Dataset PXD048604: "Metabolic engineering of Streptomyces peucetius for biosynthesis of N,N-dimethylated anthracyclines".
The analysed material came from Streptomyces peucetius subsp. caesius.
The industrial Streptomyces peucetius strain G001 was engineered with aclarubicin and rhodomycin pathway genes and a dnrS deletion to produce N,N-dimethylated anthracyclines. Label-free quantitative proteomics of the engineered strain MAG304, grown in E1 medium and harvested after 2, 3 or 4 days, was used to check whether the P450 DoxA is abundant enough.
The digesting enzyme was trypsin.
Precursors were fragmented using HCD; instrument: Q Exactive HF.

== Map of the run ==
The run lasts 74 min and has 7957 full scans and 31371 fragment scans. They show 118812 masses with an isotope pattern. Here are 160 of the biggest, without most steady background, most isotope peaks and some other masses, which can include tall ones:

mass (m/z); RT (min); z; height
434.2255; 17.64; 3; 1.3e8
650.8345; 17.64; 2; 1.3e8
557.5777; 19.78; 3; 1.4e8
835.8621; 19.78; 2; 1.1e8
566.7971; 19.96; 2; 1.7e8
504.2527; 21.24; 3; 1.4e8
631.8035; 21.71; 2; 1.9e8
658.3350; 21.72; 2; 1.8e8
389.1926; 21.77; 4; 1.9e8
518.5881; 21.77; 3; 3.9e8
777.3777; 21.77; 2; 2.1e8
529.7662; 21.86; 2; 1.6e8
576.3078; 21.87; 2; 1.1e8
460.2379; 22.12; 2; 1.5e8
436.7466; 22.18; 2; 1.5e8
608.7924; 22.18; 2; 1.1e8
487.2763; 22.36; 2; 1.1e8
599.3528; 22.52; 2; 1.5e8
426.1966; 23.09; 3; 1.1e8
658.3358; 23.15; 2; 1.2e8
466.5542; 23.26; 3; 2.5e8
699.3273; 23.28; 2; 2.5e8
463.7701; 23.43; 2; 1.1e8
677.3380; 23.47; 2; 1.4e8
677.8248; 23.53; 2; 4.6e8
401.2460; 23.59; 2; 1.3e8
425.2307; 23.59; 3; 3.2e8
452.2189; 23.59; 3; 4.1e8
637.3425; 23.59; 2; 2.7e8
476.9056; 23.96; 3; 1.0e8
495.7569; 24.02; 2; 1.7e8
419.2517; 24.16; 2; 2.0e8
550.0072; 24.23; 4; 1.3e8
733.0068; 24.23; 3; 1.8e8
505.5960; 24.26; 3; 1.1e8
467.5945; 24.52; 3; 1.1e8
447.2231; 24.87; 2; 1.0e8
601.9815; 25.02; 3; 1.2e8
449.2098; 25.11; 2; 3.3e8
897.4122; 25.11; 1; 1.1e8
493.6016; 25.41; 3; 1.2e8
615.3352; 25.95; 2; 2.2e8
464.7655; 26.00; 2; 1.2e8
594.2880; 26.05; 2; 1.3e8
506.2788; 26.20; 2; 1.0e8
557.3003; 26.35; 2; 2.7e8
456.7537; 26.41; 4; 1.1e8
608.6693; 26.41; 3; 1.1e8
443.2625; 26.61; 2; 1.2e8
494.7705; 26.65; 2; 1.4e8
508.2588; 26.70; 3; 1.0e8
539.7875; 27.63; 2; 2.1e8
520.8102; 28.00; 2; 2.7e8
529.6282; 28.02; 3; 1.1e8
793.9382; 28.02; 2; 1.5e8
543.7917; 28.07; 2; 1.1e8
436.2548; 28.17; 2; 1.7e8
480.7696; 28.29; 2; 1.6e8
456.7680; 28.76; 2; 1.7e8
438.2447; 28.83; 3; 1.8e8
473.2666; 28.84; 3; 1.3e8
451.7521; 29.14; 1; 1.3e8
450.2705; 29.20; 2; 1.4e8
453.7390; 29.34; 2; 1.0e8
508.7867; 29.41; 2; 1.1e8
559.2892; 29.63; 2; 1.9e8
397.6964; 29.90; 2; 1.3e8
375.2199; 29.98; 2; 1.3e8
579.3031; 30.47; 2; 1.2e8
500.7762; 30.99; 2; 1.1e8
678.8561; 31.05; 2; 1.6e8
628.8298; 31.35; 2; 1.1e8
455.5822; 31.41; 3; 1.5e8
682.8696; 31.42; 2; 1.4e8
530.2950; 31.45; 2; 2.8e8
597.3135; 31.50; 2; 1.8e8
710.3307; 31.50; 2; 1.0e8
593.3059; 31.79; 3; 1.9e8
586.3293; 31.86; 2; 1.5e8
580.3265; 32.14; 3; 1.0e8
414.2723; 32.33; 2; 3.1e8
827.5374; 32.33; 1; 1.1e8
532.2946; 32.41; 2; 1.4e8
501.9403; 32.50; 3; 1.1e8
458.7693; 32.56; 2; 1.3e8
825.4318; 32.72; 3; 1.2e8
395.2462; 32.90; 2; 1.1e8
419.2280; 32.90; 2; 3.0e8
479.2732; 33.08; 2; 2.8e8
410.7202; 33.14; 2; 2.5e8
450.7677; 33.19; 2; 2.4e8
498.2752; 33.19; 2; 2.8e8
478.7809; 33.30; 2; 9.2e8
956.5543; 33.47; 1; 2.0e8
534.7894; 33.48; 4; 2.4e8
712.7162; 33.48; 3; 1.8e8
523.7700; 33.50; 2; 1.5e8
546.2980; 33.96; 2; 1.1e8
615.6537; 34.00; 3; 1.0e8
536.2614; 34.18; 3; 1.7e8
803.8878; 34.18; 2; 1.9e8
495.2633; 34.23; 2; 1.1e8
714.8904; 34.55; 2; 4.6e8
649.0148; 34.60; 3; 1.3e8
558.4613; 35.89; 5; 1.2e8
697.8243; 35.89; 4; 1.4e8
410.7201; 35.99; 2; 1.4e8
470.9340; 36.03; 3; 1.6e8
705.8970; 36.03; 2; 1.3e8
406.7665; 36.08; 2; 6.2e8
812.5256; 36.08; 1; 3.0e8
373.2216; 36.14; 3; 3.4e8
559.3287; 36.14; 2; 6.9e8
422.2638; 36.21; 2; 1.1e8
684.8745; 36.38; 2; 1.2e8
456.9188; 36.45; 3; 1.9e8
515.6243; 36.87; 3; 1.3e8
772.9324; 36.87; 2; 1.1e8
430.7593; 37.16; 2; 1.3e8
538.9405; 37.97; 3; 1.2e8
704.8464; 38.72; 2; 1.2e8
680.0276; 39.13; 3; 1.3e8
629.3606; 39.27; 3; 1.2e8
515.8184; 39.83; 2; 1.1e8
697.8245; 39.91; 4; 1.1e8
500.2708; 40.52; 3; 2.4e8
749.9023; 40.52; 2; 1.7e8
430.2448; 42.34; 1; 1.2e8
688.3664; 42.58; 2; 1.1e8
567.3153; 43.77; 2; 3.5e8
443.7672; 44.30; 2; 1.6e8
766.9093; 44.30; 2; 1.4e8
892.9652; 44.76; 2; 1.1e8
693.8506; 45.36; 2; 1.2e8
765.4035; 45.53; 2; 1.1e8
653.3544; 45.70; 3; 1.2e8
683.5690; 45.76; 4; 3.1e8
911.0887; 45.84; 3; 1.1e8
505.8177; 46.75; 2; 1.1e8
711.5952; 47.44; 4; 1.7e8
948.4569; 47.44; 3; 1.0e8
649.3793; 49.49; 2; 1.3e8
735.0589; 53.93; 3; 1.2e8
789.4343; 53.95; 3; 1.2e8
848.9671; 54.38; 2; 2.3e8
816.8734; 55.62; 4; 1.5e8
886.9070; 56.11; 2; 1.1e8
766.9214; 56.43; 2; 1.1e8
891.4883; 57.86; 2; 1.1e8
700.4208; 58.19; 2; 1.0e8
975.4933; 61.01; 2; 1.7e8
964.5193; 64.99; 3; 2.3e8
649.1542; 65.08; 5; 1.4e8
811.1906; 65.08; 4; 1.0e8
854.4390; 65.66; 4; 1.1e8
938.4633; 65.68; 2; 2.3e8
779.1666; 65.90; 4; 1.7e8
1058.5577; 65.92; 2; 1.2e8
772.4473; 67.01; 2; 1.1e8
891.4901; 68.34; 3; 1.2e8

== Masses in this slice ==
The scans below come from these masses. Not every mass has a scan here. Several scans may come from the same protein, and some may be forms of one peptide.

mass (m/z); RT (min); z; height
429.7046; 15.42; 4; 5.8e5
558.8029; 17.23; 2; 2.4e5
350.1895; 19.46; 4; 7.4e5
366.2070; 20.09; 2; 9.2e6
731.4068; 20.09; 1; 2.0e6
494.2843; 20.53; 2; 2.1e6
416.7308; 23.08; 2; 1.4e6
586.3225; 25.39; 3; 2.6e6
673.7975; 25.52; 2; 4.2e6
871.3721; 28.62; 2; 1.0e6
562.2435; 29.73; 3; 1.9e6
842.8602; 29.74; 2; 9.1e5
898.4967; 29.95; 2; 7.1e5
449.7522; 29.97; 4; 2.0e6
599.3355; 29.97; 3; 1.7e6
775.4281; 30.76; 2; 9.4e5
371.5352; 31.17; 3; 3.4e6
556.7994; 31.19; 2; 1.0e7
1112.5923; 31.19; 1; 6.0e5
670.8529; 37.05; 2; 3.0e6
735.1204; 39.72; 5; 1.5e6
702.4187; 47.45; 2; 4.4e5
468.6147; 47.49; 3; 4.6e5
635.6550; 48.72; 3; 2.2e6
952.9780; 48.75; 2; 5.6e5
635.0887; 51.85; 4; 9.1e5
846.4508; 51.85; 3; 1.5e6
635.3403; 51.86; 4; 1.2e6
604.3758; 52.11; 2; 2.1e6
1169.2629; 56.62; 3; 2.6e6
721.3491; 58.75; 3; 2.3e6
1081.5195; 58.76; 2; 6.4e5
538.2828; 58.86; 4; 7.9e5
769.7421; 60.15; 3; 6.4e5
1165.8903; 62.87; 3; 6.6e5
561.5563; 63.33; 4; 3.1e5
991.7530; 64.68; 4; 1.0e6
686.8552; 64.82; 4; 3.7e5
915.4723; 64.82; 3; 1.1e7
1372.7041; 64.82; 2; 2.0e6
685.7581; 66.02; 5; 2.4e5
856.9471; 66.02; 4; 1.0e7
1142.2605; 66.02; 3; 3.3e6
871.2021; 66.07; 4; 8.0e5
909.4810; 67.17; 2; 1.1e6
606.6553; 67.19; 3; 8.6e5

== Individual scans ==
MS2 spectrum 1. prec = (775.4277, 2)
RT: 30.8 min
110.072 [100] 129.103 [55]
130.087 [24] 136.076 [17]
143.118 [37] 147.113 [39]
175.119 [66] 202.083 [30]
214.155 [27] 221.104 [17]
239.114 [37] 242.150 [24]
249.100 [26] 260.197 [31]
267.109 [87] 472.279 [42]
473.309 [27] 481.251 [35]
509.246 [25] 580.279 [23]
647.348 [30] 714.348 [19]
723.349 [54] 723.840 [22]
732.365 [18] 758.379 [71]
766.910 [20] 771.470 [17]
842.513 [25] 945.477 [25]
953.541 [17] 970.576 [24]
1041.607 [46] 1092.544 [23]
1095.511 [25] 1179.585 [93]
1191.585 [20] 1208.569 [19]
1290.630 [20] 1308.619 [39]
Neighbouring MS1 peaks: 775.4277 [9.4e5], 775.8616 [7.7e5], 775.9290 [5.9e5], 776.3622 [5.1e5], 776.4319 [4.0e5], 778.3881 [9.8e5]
Peak assignments: 110.072 [immonium H], 129.103 [y1-H2O+], 130.087 [y1-NH3+], 147.113 [y1+], 202.083 [b2+], 260.197 [y2+], 473.309 [y5+], 481.251 [a5+], 509.246 [b5+], 580.279 [b6+], 766.910 [precursor-NH3++], 771.470 [y9+], 842.513 [y10+], 953.541 [y11-NH3+], 970.576 [y11+], 1041.607 [y12+], 1191.585 [b14+]
What it could be: {"SNIGHAQAAAGVGGVIK": "99%"}

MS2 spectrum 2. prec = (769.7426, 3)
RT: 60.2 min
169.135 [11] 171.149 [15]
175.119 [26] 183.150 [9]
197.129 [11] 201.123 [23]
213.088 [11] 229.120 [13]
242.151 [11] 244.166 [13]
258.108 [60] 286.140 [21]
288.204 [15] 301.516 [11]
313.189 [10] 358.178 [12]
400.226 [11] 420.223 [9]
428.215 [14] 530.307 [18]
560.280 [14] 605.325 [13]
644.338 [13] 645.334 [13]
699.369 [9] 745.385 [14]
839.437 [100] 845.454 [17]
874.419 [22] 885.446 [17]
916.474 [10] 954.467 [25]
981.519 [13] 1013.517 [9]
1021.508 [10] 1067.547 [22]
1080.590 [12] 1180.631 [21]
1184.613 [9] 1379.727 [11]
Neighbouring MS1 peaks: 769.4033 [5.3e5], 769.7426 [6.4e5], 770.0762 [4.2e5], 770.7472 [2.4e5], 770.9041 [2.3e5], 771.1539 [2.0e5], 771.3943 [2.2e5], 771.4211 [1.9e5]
Peak assignments: 175.119 [y1+], 201.123 [internal-LS], 213.088 [internal-DP], 229.120 [internal-DL], 242.151 [internal-QL], 258.108 [b3+], 286.140 [internal-DLG], 288.204 [y2+], 313.189 [internal-AQL], 420.223 [y7++], 428.215 [b5+], 605.325 [y5+], 839.437 [y7+], 954.467 [y8+], 1067.547 [y9+], 1180.631 [y10+], 1379.727 [y12+]
What it could be: {"AADLGIDLSAAQLIDPHTSELR selected as M+1": "90%"}

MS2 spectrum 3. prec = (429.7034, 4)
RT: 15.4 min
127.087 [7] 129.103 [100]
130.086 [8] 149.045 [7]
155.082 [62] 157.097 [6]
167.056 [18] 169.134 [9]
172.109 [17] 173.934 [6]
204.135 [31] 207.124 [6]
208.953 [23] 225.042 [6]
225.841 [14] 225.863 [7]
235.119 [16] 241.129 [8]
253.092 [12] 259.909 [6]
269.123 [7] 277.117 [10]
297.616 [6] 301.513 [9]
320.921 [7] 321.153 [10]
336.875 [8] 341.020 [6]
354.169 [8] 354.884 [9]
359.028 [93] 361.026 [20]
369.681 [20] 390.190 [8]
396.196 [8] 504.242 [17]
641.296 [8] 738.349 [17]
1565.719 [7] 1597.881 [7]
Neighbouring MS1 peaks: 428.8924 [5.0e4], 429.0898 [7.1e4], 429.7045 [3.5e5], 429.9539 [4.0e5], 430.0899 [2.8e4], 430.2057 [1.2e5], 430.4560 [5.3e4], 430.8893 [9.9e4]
Peak assignments: no assignments
What it could be: unidentified

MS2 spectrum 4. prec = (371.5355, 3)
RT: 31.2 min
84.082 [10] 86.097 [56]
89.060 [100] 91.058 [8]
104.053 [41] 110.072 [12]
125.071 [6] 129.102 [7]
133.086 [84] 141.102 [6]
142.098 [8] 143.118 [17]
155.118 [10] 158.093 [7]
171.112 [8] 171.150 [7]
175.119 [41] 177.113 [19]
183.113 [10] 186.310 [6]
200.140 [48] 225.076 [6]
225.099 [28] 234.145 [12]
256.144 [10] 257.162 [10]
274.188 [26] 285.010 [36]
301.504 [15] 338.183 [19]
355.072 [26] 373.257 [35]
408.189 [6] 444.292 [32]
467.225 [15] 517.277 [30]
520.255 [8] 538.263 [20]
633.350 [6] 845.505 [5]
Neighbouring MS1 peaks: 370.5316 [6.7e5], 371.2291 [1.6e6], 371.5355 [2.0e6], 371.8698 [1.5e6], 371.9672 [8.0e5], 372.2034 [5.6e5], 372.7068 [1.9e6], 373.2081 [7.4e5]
Peak assignments: 86.097 [immonium L/I], 104.053 [immonium M], 110.072 [immonium H], 143.118 [internal-AV-CO], 158.093 [y1-NH3+], 171.112 [internal-AV], 175.119 [y1+], 225.099 [b2+], 257.162 [y2-NH3+], 274.188 [y2+], 338.183 [b3+], 373.257 [y3+], 444.292 [y4+], 467.225 [b4+], 520.255 [b5-H2O+], 538.263 [b5+]
What it could be: {"SHLEAMAVVR": "99%"}

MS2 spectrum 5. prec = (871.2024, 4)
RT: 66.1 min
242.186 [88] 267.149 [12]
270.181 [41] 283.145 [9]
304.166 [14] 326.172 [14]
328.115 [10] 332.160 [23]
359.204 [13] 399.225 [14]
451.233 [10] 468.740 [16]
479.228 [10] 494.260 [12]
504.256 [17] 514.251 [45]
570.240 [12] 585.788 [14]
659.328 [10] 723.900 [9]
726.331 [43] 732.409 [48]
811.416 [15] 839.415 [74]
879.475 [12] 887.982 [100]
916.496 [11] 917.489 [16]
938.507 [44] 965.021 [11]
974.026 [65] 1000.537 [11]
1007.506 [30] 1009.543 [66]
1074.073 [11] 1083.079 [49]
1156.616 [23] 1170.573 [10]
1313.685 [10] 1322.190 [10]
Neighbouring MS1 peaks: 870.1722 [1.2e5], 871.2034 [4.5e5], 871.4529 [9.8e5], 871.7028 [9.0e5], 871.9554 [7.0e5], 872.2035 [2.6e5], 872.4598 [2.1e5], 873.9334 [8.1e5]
Peak assignments: 242.186 [a2+], 270.181 [b2+], 326.172 [internal-PDL], 328.115 [internal-DPD], 332.160 [internal-PAY], 359.204 [y3+], 399.225 [b3+], 451.233 [internal-AELH], 479.228 [internal-PAYF], 494.260 [internal-PDLPA], 514.251 [b4+], 723.900 [y13-NH3++], 726.331 [b6+], 732.409 [y13++], 811.416 [a7+], 839.415 [b7+], 879.475 [y16-NH3++], 887.982 [y16++], 938.507 [y17++], 965.021 [y18-H2O++], 974.026 [y18++], 1000.537 [y19-H2O++], 1007.506 [b9+], 1009.543 [y19++], 1074.073 [y20-H2O++], 1083.079 [y20++], 1156.616 [y21++], 1170.573 [b10+], 1313.685 [y24-NH3++], 1322.190 [y24++]
What it could be: {"[+57.0215]-LVEDPDLPAYFFAATPVDQLAELHLGSRPSR": "40%"}

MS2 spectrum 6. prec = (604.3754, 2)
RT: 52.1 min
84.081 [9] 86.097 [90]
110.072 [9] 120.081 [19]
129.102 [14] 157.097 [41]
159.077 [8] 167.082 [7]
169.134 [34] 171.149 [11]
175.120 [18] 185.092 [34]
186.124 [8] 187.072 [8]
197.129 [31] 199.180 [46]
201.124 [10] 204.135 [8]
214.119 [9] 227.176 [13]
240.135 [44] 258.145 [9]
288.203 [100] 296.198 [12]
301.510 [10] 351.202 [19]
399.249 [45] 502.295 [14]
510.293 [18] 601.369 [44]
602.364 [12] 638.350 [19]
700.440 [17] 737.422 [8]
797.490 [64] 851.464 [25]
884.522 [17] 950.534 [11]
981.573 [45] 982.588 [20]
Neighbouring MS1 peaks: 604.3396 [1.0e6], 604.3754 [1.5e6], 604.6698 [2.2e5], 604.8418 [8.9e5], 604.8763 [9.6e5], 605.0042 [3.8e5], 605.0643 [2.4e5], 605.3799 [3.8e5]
Peak assignments: 86.097 [immonium L/I], 157.097 [internal-PS-CO], 167.082 [internal-PS-H2O], 169.134 [internal-PV-CO], 175.120 [y1+], 185.092 [internal-PS], 197.129 [internal-PV], 199.180 [a2+], 227.176 [b2+], 288.203 [y2+], 296.198 [internal-PVV], 399.249 [y7++], 502.295 [y4+], 510.293 [internal-PVVVD], 601.369 [y5+], 700.440 [y6+], 797.490 [y7+], 884.522 [y8+], 981.573 [y9+]
What it could be: {"LIPSPVVVDIR": "99%"}

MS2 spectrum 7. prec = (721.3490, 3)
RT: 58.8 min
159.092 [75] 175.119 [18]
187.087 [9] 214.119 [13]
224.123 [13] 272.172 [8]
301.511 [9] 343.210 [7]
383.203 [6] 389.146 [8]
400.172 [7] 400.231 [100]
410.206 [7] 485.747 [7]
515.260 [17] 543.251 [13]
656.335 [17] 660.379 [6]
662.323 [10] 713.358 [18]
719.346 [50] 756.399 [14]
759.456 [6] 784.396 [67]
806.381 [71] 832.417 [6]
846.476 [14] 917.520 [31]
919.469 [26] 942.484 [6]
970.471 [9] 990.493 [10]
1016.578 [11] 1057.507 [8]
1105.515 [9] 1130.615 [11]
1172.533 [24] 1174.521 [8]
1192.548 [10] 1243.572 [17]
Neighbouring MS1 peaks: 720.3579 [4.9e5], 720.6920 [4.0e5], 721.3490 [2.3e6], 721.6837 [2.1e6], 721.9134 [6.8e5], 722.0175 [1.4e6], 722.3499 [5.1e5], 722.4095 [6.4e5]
Peak assignments: 159.092 [immonium W], 175.119 [y1+], 343.210 [y3+], 383.203 [y4-NH3+], 389.146 [internal-WSD], 400.231 [y4+], 485.747 [b9++], 515.260 [y5+], 543.251 [b5+], 656.335 [b6+], 662.323 [y6+], 713.358 [b7+], 719.346 [y7+], 756.399 [a8+], 784.396 [b8+], 806.381 [y8+], 919.469 [y9+], 942.484 [a9+], 970.471 [b9+], 990.493 [y10+], 1057.507 [b10+], 1105.515 [y11+], 1172.533 [b11+], 1192.548 [y12+], 1243.572 [b12+]
What it could be: {"DREAALGAWSDALSGFDGPAR": "99%"}

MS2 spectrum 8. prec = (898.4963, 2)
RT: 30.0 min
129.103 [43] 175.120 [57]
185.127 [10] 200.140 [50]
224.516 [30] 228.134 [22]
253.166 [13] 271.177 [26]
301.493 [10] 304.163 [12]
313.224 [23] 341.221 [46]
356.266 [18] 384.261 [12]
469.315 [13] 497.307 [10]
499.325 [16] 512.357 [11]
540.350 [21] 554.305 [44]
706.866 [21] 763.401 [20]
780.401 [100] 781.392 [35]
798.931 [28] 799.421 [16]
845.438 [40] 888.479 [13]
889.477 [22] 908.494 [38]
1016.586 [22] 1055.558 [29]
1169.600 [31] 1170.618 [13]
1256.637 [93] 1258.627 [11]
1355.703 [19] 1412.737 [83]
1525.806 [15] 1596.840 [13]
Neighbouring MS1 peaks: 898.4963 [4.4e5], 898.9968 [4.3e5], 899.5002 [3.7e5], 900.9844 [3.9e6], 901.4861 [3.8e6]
Peak assignments: 175.120 [y1+], 185.127 [internal-AI], 200.140 [b2+], 253.166 [b3-H2O+], 271.177 [b3+], 304.163 [y2+], 313.224 [internal-KAI], 341.221 [internal-AIGV], 356.266 [a4+], 384.261 [b4+], 512.357 [a6+], 540.350 [b6+], 554.305 [y4+], 706.866 [y12++], 763.401 [y13++], 780.401 [y6+], 798.931 [y14++], 888.479 [b9+], 889.477 [precursor-H2O++], 908.494 [y7+], 1016.586 [b10+], 1055.558 [y8+], 1169.600 [y9+], 1256.637 [y10+], 1355.703 [y11+], 1412.737 [y12+], 1525.806 [y13+], 1596.840 [y14+]
What it could be: {"AKAIGVSNFKPEHLER": "99%"}

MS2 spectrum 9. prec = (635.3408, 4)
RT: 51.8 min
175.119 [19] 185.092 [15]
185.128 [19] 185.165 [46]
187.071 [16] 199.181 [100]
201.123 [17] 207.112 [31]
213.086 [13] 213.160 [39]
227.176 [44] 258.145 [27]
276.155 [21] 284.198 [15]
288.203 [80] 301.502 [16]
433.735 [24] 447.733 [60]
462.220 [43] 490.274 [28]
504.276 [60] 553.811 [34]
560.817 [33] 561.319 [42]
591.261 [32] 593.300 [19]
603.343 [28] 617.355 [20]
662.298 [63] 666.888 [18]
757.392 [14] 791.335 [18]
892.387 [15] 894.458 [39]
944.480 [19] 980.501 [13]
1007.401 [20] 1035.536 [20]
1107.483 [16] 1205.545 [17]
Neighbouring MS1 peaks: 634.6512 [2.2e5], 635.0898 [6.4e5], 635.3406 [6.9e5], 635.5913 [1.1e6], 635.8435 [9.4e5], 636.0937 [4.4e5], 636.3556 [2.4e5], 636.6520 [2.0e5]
Peak assignments: 199.181 [a2+], 227.176 [b2+], 258.145 [y2-H2O+], 276.155 [y2+], 462.220 [y4+], 560.817 [b10++], 561.319 [b10++ M+1], 591.261 [y5+], 617.355 [b11++], 662.298 [y6+], 666.888 [b12++], 791.335 [y7+], 892.387 [y8+], 980.501 [y18-H2O++], 1007.401 [y9+], 1205.545 [y11+]
What it could be: {"ILFGELRPGHIVVVDTEAEGEEK selected as M+1": "99%"}

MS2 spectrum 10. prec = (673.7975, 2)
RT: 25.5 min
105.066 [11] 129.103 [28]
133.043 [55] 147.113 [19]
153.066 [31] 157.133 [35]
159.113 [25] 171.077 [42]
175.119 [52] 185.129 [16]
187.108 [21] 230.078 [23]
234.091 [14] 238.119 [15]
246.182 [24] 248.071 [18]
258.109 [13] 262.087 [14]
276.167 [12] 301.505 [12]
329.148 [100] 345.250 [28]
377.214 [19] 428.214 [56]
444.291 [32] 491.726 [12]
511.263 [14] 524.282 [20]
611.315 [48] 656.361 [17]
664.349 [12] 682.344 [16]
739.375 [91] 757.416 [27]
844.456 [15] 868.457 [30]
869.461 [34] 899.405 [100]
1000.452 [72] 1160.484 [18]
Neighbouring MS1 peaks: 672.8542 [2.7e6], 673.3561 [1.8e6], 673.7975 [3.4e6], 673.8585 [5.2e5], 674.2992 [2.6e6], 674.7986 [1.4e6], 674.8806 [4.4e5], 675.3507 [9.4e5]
Peak assignments: 133.043 [immonium C(cam)], 159.113 [a2+], 175.119 [y1+], 187.108 [b2+], 234.091 [internal-C[+57.0215]T-CO], 248.071 [internal-SC[+57.0215]], 262.087 [internal-C[+57.0215]T], 276.167 [y2+], 377.214 [y3+], 491.726 [y9-H2O++], 524.282 [y4+], 611.315 [y5+], 739.375 [y7+], 899.405 [y8+], 1000.452 [y9+], 1160.484 [y10+]
What it could be: {"VSC[+57.0215]TC[+57.0215]GASFTTR": "99%"}

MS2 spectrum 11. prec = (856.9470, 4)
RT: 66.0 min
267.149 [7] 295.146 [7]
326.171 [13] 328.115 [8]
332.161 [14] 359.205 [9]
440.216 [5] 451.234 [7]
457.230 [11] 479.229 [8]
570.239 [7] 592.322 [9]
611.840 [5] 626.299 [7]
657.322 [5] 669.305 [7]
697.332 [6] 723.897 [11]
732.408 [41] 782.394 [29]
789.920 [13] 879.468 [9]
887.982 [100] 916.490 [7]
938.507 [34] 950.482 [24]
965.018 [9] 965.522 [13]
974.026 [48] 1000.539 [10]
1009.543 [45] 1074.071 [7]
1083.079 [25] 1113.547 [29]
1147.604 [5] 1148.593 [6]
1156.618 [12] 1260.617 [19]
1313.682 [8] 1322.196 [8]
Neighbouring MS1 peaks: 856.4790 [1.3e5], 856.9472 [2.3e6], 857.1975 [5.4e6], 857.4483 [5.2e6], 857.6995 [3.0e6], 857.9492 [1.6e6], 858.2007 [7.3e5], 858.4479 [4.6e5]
Peak assignments: 267.149 [internal-FF-CO], 295.146 [internal-FF], 326.171 [internal-PDL], 328.115 [internal-DPD], 332.161 [internal-PAY], 359.205 [y3+], 440.216 [internal-PVDQ], 451.234 [internal-AELH], 457.230 [b4+], 479.229 [internal-PAYF], 592.322 [y16+++], 611.840 [y11++], 626.299 [internal-PAYFF], 657.322 [internal-PDLPAY], 669.305 [b6+], 697.332 [internal-PAYFFA], 723.897 [y13-NH3++], 732.408 [y13++], 782.394 [b7+], 789.920 [y14++], 879.468 [y16-NH3++], 887.982 [y16++], 938.507 [y17++], 950.482 [b9+], 965.018 [y18-H2O++], 965.522 [y18-H2O++ M+1], 974.026 [y18++], 1000.539 [y19-H2O++], 1009.543 [y19++], 1074.071 [y20-H2O++], 1083.079 [y20++], 1113.547 [b10+], 1147.604 [y21-H2O++], 1156.618 [y21++], 1260.617 [b11+], 1313.682 [y24-NH3++], 1322.196 [y24++]
What it could be: {"LVEDPDLPAYFFAATPVDQLAELHLGSRPSR": "90%"}

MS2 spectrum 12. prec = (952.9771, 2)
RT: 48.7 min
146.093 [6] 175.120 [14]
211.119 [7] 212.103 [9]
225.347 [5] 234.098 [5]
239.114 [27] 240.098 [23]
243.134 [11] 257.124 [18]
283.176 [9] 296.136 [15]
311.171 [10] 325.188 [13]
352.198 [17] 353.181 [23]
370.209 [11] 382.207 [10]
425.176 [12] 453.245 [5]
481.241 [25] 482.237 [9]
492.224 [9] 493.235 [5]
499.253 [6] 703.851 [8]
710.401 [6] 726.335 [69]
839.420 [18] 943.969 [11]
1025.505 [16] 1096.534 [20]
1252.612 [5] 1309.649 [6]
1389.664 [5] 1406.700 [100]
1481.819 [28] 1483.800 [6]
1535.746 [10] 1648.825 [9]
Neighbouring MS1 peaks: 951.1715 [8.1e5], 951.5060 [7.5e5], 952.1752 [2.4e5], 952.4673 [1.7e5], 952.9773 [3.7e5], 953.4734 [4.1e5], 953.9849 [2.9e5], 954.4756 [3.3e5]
Peak assignments: 175.120 [y1+], 212.103 [internal-PGG], 239.114 [b2-H2O+], 240.098 [b2-NH3+], 243.134 [internal-LE], 257.124 [b2+], 311.171 [internal-PGGV], 352.198 [b3-H2O+], 353.181 [b3-NH3+], 370.209 [b3+], 382.207 [internal-PGGVA], 481.241 [b4-H2O+], 492.224 [y4+], 499.253 [b4+], 703.851 [y13++], 726.335 [y6+], 839.420 [y7+], 943.969 [precursor-H2O++], 1025.505 [y8+], 1096.534 [y9+], 1309.649 [y12+], 1389.664 [y13-NH3+], 1406.700 [y13+], 1535.746 [y14+], 1648.825 [y15+]
What it could be: {"QQLEPGGVAWLPHGMER": "99%"}

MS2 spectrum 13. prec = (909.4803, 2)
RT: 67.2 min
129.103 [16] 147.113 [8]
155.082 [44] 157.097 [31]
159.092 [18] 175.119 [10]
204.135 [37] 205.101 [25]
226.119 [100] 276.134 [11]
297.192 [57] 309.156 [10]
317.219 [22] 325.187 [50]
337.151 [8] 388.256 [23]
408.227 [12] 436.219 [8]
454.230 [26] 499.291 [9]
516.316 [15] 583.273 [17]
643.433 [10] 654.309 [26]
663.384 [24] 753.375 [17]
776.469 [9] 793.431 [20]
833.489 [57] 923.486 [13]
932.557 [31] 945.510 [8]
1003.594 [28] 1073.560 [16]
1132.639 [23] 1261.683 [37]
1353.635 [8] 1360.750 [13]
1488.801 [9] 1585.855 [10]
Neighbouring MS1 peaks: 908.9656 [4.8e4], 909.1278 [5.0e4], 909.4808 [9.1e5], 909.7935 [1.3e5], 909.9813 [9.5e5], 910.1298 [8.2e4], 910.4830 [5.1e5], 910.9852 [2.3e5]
Peak assignments: 129.103 [y1-H2O+], 147.113 [y1+], 155.082 [internal-PG], 157.097 [internal-VG], 204.135 [y2+], 205.101 [a2+], 226.119 [internal-PGA], 276.134 [internal-FQ], 317.219 [y3+], 325.187 [internal-PGAV], 388.256 [y4+], 454.230 [internal-PGAVE], 499.291 [y5-NH3+], 516.316 [y5+], 583.273 [internal-PGAVEE], 663.384 [y6+], 776.469 [y7+], 793.431 [y16++], 833.489 [y8+], 932.557 [y9+], 1003.594 [y10+], 1132.639 [y11+], 1261.683 [y12+], 1360.750 [y13+], 1488.801 [y15+], 1585.855 [y16+]
What it could be: {"TMPGAVEEAVGLFQALGK": "99%"}

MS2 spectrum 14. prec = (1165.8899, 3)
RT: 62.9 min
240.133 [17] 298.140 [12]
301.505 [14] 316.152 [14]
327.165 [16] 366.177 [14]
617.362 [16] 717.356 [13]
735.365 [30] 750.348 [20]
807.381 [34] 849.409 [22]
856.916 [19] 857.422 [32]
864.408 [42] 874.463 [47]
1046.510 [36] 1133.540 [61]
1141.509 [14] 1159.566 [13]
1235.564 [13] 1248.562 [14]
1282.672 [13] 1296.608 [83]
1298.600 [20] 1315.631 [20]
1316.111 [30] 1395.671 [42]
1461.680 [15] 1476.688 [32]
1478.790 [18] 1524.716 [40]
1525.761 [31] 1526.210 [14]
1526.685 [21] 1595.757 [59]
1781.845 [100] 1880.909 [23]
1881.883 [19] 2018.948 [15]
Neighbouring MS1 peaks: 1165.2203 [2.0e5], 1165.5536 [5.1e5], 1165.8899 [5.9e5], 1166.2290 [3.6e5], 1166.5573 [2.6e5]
Peak assignments: 298.140 [b3-H2O+], 316.152 [b3+], 366.177 [internal-VEH], 617.362 [y5+], 717.356 [b6-H2O+], 735.365 [b6+], 807.381 [b14++], 856.916 [b15++], 857.422 [y7-NH3+], 864.408 [b7+], 874.463 [y7+], 1046.510 [y9+], 1133.540 [y10+], 1248.562 [b11+], 1296.608 [y11+], 1315.631 [y23++], 1395.671 [y12+], 1461.680 [y25++], 1476.688 [b13+], 1524.716 [y13+], 1595.757 [y14+], 1781.845 [y15+], 1880.909 [y16+], 1881.883 [b16-NH3+]
What it could be: {"DLSQKYEPSEAVEHVWAEVYSGDQETELVR selected as M+2": "99%"}

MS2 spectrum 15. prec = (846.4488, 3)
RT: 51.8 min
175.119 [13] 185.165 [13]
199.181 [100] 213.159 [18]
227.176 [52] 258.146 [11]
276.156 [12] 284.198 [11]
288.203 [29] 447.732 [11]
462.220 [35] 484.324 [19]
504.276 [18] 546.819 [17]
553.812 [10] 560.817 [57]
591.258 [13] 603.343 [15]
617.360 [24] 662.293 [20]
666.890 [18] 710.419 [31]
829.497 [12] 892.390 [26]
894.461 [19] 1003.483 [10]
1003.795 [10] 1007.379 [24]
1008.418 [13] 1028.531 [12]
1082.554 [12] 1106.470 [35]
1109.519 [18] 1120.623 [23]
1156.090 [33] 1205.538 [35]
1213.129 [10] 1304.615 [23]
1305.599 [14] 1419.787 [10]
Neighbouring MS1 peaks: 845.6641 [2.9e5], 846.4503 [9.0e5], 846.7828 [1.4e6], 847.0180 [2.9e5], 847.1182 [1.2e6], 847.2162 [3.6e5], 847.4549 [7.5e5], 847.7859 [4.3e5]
Peak assignments: 185.165 [internal-IV-CO], 199.181 [a2+], 213.159 [internal-IV], 227.176 [b2+], 258.146 [y2-H2O+], 276.156 [y2+], 462.220 [y4+], 560.817 [b10++], 591.258 [y5+], 617.360 [b11++], 662.293 [y6+], 666.890 [b12++], 829.497 [b7+], 892.390 [y8+], 1082.554 [y20++], 1106.470 [y10+], 1120.623 [b10+], 1156.090 [y21++], 1205.538 [y11+], 1304.615 [y12+]
What it could be: {"ILFGELRPGHIVVVDTEAEGEEK": "99%"}

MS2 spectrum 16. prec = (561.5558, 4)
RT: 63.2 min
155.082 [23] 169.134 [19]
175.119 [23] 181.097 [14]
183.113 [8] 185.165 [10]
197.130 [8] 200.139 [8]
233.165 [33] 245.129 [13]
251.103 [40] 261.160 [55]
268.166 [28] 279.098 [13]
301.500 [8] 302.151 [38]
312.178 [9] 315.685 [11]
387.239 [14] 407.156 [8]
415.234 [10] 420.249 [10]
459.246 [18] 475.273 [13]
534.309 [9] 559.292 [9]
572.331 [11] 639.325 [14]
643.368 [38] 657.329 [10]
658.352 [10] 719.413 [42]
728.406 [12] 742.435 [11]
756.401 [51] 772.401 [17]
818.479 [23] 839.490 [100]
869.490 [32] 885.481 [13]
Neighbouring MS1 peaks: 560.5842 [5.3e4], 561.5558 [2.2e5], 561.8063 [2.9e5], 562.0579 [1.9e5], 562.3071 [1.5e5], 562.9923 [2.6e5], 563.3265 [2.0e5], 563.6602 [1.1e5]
Peak assignments: 175.119 [y1+], 268.166 [internal-PVA], 312.178 [y2+], 407.156 [internal-DYQ], 420.249 [y7++], 459.246 [y3+], 559.292 [b5+], 572.331 [y4+], 643.368 [y5+], 658.352 [b6+], 742.435 [y6+], 772.401 [b7+], 839.490 [y7+], 885.481 [b8+]
What it could be: {"APKDFVNLIDYQPVALFHR": "99%"}

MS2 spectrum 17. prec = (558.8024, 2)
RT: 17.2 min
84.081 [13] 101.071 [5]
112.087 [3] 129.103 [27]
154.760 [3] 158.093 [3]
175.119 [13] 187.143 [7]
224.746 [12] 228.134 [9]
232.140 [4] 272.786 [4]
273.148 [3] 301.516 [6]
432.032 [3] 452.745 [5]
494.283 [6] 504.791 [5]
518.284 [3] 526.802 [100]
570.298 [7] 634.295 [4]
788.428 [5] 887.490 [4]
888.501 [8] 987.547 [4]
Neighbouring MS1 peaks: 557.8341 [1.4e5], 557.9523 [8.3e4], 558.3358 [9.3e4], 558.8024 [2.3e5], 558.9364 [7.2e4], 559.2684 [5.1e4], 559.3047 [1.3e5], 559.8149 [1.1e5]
Peak assignments: no assignments
What it could be: unassigned

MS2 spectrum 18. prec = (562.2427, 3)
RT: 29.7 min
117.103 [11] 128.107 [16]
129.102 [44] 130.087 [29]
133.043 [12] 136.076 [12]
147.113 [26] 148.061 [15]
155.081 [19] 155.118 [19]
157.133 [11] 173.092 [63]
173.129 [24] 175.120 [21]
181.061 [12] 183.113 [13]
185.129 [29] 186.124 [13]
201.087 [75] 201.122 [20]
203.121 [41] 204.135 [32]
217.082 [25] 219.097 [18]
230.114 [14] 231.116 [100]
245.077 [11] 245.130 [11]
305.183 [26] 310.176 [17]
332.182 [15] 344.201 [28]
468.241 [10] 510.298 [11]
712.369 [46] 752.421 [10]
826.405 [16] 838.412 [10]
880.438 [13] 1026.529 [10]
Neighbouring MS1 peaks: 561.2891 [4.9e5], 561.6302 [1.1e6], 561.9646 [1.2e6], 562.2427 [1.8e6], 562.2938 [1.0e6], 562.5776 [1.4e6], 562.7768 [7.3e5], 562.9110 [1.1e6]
Peak assignments: 129.102 [y1-H2O+], 130.087 [y1-NH3+], 133.043 [immonium C(cam)], 136.076 [immonium Y], 147.113 [y1+], 173.092 [a2+], 186.124 [y2-H2O+], 201.087 [b2+], 204.135 [y2+], 305.183 [y3+], 468.241 [y4+], 712.369 [y6+]
What it could be: {"AEVC[+57.0215]SEC[+57.0215]HPFYTGK": "90%"}

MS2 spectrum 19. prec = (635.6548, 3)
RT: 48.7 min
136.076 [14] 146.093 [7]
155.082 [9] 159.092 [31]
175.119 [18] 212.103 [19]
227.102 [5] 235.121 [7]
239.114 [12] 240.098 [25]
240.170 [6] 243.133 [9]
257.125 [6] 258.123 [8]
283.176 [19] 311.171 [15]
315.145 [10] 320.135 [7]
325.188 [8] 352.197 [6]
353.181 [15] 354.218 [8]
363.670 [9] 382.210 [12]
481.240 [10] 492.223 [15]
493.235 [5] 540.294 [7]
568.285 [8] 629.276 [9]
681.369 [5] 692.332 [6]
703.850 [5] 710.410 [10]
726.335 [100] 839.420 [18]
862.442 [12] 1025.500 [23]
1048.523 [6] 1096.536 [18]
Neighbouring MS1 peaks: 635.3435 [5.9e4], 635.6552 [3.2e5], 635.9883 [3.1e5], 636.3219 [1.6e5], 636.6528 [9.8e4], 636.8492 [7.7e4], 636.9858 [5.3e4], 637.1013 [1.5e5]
Same neutral mass as scan 12, at another charge and at about the same time. The peaks in common include that scan's b2+, y1+, y4+, y6+, y7+, y8+, y9+ and y13++.
Peak assignments: 155.082 [internal-PG], 159.092 [immonium W], 175.119 [y1+], 212.103 [internal-PGG], 227.102 [internal-EP], 235.121 [internal-PH], 239.114 [b2-H2O+], 240.098 [b2-NH3+], 243.133 [internal-LE], 257.125 [b2+], 258.123 [internal-AW], 311.171 [internal-PGGV], 315.145 [y5++], 352.197 [b3-H2O+], 353.181 [b3-NH3+], 363.670 [y6++], 382.210 [internal-PGGVA], 481.240 [b4-H2O+], 492.223 [y4+], 568.285 [internal-PGGVAW], 629.276 [y5+], 692.332 [b7-H2O+], 703.850 [y13++], 726.335 [y6+], 839.420 [y7+], 862.442 [b9-H2O+], 1025.500 [y8+], 1048.523 [b10-H2O+], 1096.536 [y9+]
What it could be: {"QQLEPGGVAWLPHGMER": "99%"}

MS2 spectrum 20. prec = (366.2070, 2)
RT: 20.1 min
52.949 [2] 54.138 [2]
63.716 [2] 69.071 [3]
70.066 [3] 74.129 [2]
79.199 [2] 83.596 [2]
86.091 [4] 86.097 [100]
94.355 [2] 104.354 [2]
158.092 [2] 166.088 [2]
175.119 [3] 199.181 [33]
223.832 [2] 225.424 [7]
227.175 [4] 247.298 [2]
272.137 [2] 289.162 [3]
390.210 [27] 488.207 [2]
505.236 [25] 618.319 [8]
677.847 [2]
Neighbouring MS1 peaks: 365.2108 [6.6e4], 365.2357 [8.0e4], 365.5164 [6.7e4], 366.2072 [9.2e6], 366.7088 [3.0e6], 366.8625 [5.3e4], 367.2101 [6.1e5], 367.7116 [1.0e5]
Peak assignments: 86.097 [immonium L/I], 158.092 [y1-NH3+], 175.119 [y1+], 199.181 [a2+], 227.175 [b2+], 272.137 [y3-NH3+], 289.162 [y3+], 390.210 [y4+], 488.207 [y5-NH3+], 505.236 [y5+], 618.319 [y6+]
What it could be: {"ILDTGGR": "99%"}

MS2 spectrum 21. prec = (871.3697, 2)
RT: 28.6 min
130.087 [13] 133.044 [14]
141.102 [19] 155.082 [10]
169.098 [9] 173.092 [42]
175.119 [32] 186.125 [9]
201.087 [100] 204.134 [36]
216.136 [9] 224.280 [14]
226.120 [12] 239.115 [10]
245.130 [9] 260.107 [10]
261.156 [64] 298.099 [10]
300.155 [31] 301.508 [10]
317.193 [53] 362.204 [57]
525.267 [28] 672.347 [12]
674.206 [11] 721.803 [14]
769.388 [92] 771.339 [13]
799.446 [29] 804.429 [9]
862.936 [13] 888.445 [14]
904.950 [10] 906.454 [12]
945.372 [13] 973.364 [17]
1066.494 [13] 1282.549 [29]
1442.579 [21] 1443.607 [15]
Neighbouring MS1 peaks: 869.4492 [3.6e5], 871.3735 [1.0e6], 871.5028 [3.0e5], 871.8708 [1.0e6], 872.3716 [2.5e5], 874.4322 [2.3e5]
Peak assignments: no assignments
What it could be: no peptide assigned

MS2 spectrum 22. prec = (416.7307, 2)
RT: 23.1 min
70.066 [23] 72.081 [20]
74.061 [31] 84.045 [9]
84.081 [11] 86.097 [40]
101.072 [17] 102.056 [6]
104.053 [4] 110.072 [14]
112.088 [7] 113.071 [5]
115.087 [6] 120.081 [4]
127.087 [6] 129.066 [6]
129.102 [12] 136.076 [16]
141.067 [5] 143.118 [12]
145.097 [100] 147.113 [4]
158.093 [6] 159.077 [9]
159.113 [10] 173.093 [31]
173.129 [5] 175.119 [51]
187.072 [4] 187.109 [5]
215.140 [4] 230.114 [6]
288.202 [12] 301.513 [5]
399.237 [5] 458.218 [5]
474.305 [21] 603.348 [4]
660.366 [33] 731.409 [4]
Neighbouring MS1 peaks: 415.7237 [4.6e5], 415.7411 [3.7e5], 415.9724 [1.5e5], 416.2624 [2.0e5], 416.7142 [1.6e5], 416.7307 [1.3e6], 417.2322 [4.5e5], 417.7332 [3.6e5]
Peak assignments: 72.081 [immonium V], 74.061 [a1+], 84.045 [immonium E-H2O], 86.097 [immonium L/I], 101.072 [internal-AG-CO], 102.056 [immonium E], 112.088 [immonium R-NH3], 129.066 [internal-AG], 145.097 [a2+], 158.093 [y1-NH3+], 159.077 [internal-GE-CO], 159.113 [internal-SV-CO], 173.093 [b2+], 175.119 [y1+], 187.072 [internal-GE], 187.109 [internal-SV], 230.114 [b3+], 288.202 [y2+], 474.305 [y4+], 603.348 [y5+], 660.366 [y6+], 731.409 [y7+]
What it could be: {"TAGESVLR": "99%"}

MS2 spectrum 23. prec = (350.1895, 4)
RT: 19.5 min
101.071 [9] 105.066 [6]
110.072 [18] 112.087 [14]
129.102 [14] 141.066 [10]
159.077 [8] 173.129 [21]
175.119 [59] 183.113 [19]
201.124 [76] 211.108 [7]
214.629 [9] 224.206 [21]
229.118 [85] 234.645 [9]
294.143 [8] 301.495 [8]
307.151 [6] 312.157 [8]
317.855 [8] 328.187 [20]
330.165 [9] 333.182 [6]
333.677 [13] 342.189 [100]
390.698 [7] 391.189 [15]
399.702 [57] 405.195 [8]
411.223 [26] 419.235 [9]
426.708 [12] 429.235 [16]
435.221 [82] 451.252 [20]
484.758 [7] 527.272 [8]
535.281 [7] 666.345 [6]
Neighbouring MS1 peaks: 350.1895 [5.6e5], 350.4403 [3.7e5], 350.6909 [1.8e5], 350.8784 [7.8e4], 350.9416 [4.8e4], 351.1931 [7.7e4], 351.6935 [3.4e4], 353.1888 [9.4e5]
Peak assignments: 101.071 [immonium Q], 110.072 [immonium H], 112.087 [immonium R-NH3], 175.119 [y1+], 201.124 [a2+], 211.108 [b2-H2O+], 229.118 [b2+], 234.645 [y3++], 312.157 [internal-EVT-H2O], 328.187 [b3+], 330.165 [internal-EVT], 333.182 [y5-H2O++], 333.677 [y5-NH3++], 342.189 [y5++], 390.698 [y6-H2O++], 391.189 [y6-NH3++], 399.702 [y6++], 411.223 [b4-H2O+], 426.708 [y7-NH3++], 429.235 [b4+], 435.221 [y7++], 451.252 [y3-NH3+], 484.758 [y8++], 535.281 [y9++], 666.345 [y5-NH3+]
What it could be: {"VEVTVADSQHRR selected as M+1": "99%"}

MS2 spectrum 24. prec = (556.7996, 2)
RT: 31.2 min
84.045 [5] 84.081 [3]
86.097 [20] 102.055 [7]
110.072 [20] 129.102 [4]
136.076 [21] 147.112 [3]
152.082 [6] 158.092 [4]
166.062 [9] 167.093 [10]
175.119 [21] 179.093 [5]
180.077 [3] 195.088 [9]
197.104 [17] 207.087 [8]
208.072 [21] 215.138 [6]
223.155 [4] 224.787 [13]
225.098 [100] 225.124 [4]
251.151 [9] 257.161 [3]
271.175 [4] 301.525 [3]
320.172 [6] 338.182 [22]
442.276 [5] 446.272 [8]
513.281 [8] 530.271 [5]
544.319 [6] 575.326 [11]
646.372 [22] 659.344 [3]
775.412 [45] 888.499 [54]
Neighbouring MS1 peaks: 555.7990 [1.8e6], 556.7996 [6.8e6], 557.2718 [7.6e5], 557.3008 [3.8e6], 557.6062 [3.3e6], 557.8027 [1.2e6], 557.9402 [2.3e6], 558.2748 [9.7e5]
Same neutral mass as scan 4, in a different charge state and at about the same time. The peaks in common include scan 4's b2+, b3+ and y1+.
Peak assignments: 84.045 [immonium E-H2O], 86.097 [immonium L/I], 102.055 [immonium E], 110.072 [immonium H], 158.092 [y1-NH3+], 175.119 [y1+], 197.104 [a2+], 207.087 [b2-H2O+], 223.155 [internal-HL-CO], 225.098 [b2+], 251.151 [internal-HL], 257.161 [y2-NH3+], 320.172 [b3-H2O+], 338.182 [b3+], 513.281 [y9++], 646.372 [y6+], 775.412 [y7+], 888.499 [y8+]
What it could be: {"SHLEAMAVVR": "99%"}

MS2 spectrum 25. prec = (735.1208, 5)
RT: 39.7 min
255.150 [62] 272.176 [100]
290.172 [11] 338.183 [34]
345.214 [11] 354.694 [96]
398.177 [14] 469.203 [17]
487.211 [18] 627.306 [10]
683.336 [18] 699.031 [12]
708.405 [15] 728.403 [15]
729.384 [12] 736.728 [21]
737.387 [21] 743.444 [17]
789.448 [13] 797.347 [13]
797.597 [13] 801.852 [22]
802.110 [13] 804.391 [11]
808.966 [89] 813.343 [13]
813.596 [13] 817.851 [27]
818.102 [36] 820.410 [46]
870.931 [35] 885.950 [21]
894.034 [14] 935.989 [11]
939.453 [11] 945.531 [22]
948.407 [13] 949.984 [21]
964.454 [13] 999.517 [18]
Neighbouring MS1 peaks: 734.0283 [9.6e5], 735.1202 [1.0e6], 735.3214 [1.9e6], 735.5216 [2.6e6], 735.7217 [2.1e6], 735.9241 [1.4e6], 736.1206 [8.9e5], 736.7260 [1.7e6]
Peak assignments: no assignments
What it could be: not identified

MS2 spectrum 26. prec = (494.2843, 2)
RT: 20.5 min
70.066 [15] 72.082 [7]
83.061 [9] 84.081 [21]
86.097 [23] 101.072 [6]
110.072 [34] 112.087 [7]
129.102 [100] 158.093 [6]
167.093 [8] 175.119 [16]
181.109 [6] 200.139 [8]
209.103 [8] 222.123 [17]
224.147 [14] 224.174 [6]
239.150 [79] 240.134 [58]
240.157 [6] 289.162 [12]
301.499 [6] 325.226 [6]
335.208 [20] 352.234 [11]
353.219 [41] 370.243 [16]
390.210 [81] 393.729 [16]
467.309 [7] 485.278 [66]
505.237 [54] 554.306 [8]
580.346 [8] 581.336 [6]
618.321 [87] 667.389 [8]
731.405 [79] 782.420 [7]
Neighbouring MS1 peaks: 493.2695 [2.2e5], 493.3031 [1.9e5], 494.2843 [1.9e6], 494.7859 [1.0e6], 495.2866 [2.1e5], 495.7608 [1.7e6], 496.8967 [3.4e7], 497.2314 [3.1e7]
Relative to scan 20, the neutral mass is about 256.15 Da heavier. Recurring here: that scan's y1+, y3+, y4+, y5+ and y6+.
Peak assignments: 84.081 [immonium K-NH3], 86.097 [immonium L/I], 101.072 [a1+], 112.087 [immonium R-NH3], 158.093 [y1-NH3+], 175.119 [y1+], 239.150 [b2-H2O+], 240.134 [b2-NH3+], 289.162 [y3+], 352.234 [b3-H2O+], 353.219 [b3-NH3+], 370.243 [b3+], 390.210 [y4+], 485.278 [precursor-H2O++], 505.237 [y5+], 580.346 [b5-H2O+], 581.336 [b5-NH3+], 618.321 [y6+], 731.405 [y7+]
What it could be: {"QKILDTGGR": "99%"}

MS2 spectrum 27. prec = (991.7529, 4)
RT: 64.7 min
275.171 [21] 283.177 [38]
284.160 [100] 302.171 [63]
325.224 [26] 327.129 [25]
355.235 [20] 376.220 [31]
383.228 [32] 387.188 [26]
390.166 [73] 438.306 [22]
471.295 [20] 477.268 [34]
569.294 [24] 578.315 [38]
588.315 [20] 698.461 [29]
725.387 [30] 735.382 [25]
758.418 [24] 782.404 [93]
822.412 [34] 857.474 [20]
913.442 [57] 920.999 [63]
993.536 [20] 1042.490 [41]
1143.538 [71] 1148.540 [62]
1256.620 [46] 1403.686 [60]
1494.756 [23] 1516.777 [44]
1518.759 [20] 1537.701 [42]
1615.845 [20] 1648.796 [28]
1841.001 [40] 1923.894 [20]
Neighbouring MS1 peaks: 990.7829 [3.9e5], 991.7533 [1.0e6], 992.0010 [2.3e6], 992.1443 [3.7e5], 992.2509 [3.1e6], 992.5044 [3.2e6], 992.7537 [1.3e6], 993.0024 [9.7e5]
Peak assignments: 275.171 [y2+], 283.177 [internal-PGK], 284.160 [b3-H2O+], 302.171 [b3+], 325.224 [internal-PKV], 327.129 [internal-PND], 376.220 [y3+], 383.228 [b4-H2O+], 387.188 [internal-TVGE], 390.166 [internal-EPY], 438.306 [internal-PKVI], 477.268 [y4+], 569.294 [b6-H2O+], 578.315 [y5+], 588.315 [internal-PGKFSA], 698.461 [internal-PKVIFL], 725.387 [y6+], 782.404 [y7+], 913.442 [y8+], 920.999 [y16++], 1042.490 [y9+], 1143.538 [y10+], 1256.620 [y11+], 1403.686 [y12+], 1494.756 [y27++], 1516.777 [y13+], 1615.845 [y14+], 1841.001 [y16+]
What it could be: {"TVTVGEPYEPGKFSAFSPNDPKVIFLTEMGFTTTQK": "90%"}

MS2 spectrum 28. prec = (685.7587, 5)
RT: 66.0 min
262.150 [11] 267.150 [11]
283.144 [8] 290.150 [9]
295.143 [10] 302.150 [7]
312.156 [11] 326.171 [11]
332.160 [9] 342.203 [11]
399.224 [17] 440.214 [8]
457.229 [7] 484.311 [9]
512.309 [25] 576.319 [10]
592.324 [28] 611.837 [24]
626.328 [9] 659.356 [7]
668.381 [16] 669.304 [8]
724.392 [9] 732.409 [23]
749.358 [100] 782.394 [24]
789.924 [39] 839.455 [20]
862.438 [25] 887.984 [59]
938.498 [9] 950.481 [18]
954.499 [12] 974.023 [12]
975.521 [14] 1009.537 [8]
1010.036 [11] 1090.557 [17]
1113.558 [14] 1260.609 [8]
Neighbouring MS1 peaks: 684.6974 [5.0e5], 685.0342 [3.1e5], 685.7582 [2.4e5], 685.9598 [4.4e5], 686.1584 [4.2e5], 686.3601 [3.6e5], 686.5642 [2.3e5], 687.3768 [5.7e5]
The same neutral mass as scan 11, in a different charge state and at about the same time. The peaks in common include that scan's y11++, y13++, y14++, y16++, y16+++, y17++, y18++ and y19++.
Peak assignments: 262.150 [y2+], 267.150 [internal-FF-CO], 290.150 [internal-FAA], 295.143 [internal-FF], 312.156 [internal-PVD], 326.171 [internal-PDL], 332.160 [internal-PAY], 342.203 [b3+], 440.214 [internal-PVDQ], 457.229 [b4+], 576.319 [y10++], 592.324 [y16+++], 611.837 [y11++], 659.356 [y6+], 668.381 [y12++], 669.304 [b6+], 732.409 [y13++], 782.394 [b7+], 789.924 [y14++], 839.455 [y15++], 887.984 [y16++], 938.498 [y17++], 950.481 [b9+], 974.023 [y18++], 1009.537 [y19++], 1010.036 [y19++ M+1], 1113.558 [b10+], 1260.609 [b11+]
What it could be: {"LVEDPDLPAYFFAATPVDQLAELHLGSRPSR": "99%"}

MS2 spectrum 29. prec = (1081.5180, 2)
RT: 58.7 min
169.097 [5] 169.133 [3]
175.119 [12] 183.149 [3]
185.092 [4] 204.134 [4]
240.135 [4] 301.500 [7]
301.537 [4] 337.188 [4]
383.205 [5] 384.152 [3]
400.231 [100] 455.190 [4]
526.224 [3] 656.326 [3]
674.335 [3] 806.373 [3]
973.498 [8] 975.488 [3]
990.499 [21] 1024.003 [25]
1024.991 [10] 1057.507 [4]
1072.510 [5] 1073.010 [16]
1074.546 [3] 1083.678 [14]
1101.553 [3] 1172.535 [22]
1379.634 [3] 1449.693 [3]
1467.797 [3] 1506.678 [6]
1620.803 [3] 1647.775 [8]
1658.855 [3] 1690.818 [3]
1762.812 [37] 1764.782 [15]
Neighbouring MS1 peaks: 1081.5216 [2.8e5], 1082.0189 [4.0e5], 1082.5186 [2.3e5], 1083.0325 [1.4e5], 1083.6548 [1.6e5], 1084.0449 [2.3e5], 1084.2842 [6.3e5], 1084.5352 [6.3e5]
Same neutral mass as scan 7, in a different charge state and at about the same time. The peaks in common include scan 7's b10+, b11+, y1+, y4+, y8+ and y10+.
Peak assignments: 169.097 [internal-PA], 175.119 [y1+], 383.205 [y4-NH3+], 384.152 [b3-NH3+], 400.231 [y4+], 455.190 [b4-NH3+], 526.224 [b5-NH3+], 806.373 [y8+], 990.499 [y10+], 1024.003 [y20++], 1057.507 [b10+], 1072.510 [precursor-H2O++], 1073.010 [precursor-NH3++], 1172.535 [b11+], 1449.693 [y14+], 1506.678 [y15+], 1647.775 [b16+], 1690.818 [y17+], 1762.812 [b17+]
What it could be: {"DREAALGAWSDALSGFDGPAR": "99%"}

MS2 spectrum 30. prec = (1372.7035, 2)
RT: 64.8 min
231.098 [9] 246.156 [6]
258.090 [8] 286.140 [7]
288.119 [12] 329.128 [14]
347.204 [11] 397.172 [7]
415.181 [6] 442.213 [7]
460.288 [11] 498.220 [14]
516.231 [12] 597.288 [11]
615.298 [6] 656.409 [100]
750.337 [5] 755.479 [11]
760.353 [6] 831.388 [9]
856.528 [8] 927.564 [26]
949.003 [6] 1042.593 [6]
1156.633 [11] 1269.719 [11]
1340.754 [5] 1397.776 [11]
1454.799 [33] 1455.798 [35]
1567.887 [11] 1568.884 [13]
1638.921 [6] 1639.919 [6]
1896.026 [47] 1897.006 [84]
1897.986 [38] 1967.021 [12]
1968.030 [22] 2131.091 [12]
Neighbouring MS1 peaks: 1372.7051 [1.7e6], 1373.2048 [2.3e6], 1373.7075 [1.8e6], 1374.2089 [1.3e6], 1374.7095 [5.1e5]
Peak assignments: 231.098 [b2+], 246.156 [y2+], 258.090 [internal-PC[+57.0215]], 286.140 [internal-GLD], 288.119 [b3+], 329.128 [internal-APC[+57.0215]], 347.204 [y3+], 415.181 [internal-EGLD], 442.213 [internal-PC[+57.0215]AL], 460.288 [y4+], 498.220 [b5-H2O+], 516.231 [b5+], 597.288 [b6-H2O+], 615.298 [b6+], 656.409 [y6+], 755.479 [y7+], 760.353 [b7-H2O+], 831.388 [b8-H2O+], 856.528 [y8+], 927.564 [y9+], 1042.593 [y10+], 1156.633 [y11+], 1269.719 [y12+], 1340.754 [y13+], 1397.776 [y14+], 1454.799 [y15+], 1455.798 [y15+ M+1], 1567.887 [y16+], 1568.884 [y16+ M+1], 1638.921 [y17+], 1639.919 [y17+ M+1]
What it could be: {"TEGLDVYAPC[+57.0215]ALGGALNDATVPVLTAR": "99%"}

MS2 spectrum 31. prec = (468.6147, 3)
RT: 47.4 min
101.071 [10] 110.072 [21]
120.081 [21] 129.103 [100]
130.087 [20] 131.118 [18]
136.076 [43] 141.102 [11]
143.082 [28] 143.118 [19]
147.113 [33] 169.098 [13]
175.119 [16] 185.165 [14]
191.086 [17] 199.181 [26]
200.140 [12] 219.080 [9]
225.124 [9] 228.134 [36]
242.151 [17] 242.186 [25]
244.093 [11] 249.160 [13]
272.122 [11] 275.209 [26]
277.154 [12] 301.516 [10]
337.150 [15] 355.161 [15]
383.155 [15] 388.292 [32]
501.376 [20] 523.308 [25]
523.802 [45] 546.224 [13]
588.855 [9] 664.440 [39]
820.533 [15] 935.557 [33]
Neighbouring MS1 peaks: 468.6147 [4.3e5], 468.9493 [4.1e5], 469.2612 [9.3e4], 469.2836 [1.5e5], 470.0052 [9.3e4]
Peak assignments: 101.071 [immonium Q], 129.103 [y1-H2O+], 130.087 [y1-NH3+], 136.076 [immonium Y], 147.113 [y1+], 200.140 [a3+], 228.134 [b3+], 242.151 [internal-IQ], 242.186 [internal-LK], 244.093 [internal-QD], 249.160 [internal-YI-CO], 272.122 [internal-DGV], 275.209 [y2+], 277.154 [internal-YI], 388.292 [y3+], 501.376 [y4+], 523.308 [y9-H2O++], 523.802 [y9-NH3++], 588.855 [y10++], 664.440 [y5+], 820.533 [y7+], 935.557 [y8+]
What it could be: {"GGLIQDGVYILKK": "99%"}

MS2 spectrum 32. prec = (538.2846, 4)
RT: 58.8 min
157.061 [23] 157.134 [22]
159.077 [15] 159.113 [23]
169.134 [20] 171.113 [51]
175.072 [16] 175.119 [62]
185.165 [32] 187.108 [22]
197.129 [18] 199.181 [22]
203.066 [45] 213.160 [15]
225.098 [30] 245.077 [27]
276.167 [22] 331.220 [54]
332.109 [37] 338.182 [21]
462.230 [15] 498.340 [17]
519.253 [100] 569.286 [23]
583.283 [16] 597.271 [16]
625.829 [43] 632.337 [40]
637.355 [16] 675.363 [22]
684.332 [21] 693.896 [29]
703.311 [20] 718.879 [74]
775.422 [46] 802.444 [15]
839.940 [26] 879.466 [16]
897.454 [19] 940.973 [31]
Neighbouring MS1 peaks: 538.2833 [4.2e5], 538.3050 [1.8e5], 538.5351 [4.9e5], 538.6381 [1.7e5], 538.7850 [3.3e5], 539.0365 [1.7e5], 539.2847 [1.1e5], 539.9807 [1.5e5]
Peak assignments: 171.113 [b2+], 175.119 [y1+], 331.220 [y2+], 332.109 [internal-SDE], 569.286 [y9++], 625.829 [y10++], 675.363 [y11++], 718.879 [y12++], 775.422 [y13++], 839.940 [y14++], 897.454 [y15++], 940.973 [y16++]
What it could be: {"GIVSDELSVLVEKYGDDRR": "99%"}

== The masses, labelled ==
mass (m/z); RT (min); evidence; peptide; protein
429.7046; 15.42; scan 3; unassigned; -
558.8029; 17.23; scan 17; unassigned; -
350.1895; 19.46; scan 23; VEVTVADSQHRR selected as M+1; -
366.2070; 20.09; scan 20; ILDTGGR; rpmE
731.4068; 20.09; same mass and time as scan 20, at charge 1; ILDTGGR; rpmE
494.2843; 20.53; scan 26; QKILDTGGR; rpmE
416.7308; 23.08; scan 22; TAGESVLR; Iron-containing alcohol dehydrogenase family protein (A0ABY6IFU8)
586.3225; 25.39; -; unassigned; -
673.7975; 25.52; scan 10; VSC[+57.0215]TC[+57.0215]GASFTTR; rpmE
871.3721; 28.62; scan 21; unassigned; -
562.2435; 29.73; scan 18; AEVC[+57.0215]SEC[+57.0215]HPFYTGK; rpmE
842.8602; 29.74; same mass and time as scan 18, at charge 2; AEVC[+57.0215]SEC[+57.0215]HPFYTGK; rpmE
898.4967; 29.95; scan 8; AKAIGVSNFKPEHLER; -
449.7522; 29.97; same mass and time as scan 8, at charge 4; AKAIGVSNFKPEHLER; -
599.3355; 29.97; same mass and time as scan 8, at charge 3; AKAIGVSNFKPEHLER; -
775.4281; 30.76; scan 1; SNIGHAQAAAGVGGVIK; -
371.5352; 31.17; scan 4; SHLEAMAVVR; -
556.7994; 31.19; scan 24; SHLEAMAVVR; -
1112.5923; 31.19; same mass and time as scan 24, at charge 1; SHLEAMAVVR; -
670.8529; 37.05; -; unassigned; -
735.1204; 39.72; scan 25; unassigned; -
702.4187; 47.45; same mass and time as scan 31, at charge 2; GGLIQDGVYILKK; -
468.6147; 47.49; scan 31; GGLIQDGVYILKK; -
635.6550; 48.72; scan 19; QQLEPGGVAWLPHGMER; -
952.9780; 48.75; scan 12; QQLEPGGVAWLPHGMER; -
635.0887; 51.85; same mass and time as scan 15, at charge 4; ILFGELRPGHIVVVDTEAEGEEK; -
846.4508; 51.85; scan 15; ILFGELRPGHIVVVDTEAEGEEK; -
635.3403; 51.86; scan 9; ILFGELRPGHIVVVDTEAEGEEK selected as M+1; -
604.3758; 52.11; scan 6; LIPSPVVVDIR; Iron-containing alcohol dehydrogenase family protein (A0ABY6IFU8)
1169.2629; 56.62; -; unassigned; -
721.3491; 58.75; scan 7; DREAALGAWSDALSGFDGPAR; -
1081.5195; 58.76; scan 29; DREAALGAWSDALSGFDGPAR; -
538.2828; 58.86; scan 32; GIVSDELSVLVEKYGDDRR; -
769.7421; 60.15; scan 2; AADLGIDLSAAQLIDPHTSELR selected as M+1; -
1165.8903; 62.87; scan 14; DLSQKYEPSEAVEHVWAEVYSGDQETELVR selected as M+2; -
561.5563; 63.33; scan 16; APKDFVNLIDYQPVALFHR; -
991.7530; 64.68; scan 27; TVTVGEPYEPGKFSAFSPNDPKVIFLTEMGFTTTQK; -
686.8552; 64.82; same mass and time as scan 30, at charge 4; TEGLDVYAPC[+57.0215]ALGGALNDATVPVLTAR; -
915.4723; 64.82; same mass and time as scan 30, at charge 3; TEGLDVYAPC[+57.0215]ALGGALNDATVPVLTAR; -
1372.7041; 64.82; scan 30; TEGLDVYAPC[+57.0215]ALGGALNDATVPVLTAR; -
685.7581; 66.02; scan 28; LVEDPDLPAYFFAATPVDQLAELHLGSRPSR; -
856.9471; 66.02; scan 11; LVEDPDLPAYFFAATPVDQLAELHLGSRPSR; -
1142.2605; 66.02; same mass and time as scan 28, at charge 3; LVEDPDLPAYFFAATPVDQLAELHLGSRPSR; -
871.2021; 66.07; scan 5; [+57.0215]-LVEDPDLPAYFFAATPVDQLAELHLGSRPSR (only a guess); -
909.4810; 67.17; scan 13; TMPGAVEEAVGLFQALGK; -
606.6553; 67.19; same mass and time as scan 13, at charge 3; TMPGAVEEAVGLFQALGK; -

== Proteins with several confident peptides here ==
- Scans 6 and 22: 2 peptides of Iron-containing alcohol dehydrogenase family protein (OGH68_32810, A0ABY6IFU8). These scans cover residues 7-17 and 202-209 of its 353 residues.
- Scans 10, 18, 20 and 26: 4 peptides of Large ribosomal subunit protein bL31 (rpmE, A0ABY6IBP4). These scans cover residues 14-25 and 35-57 of its 74 residues.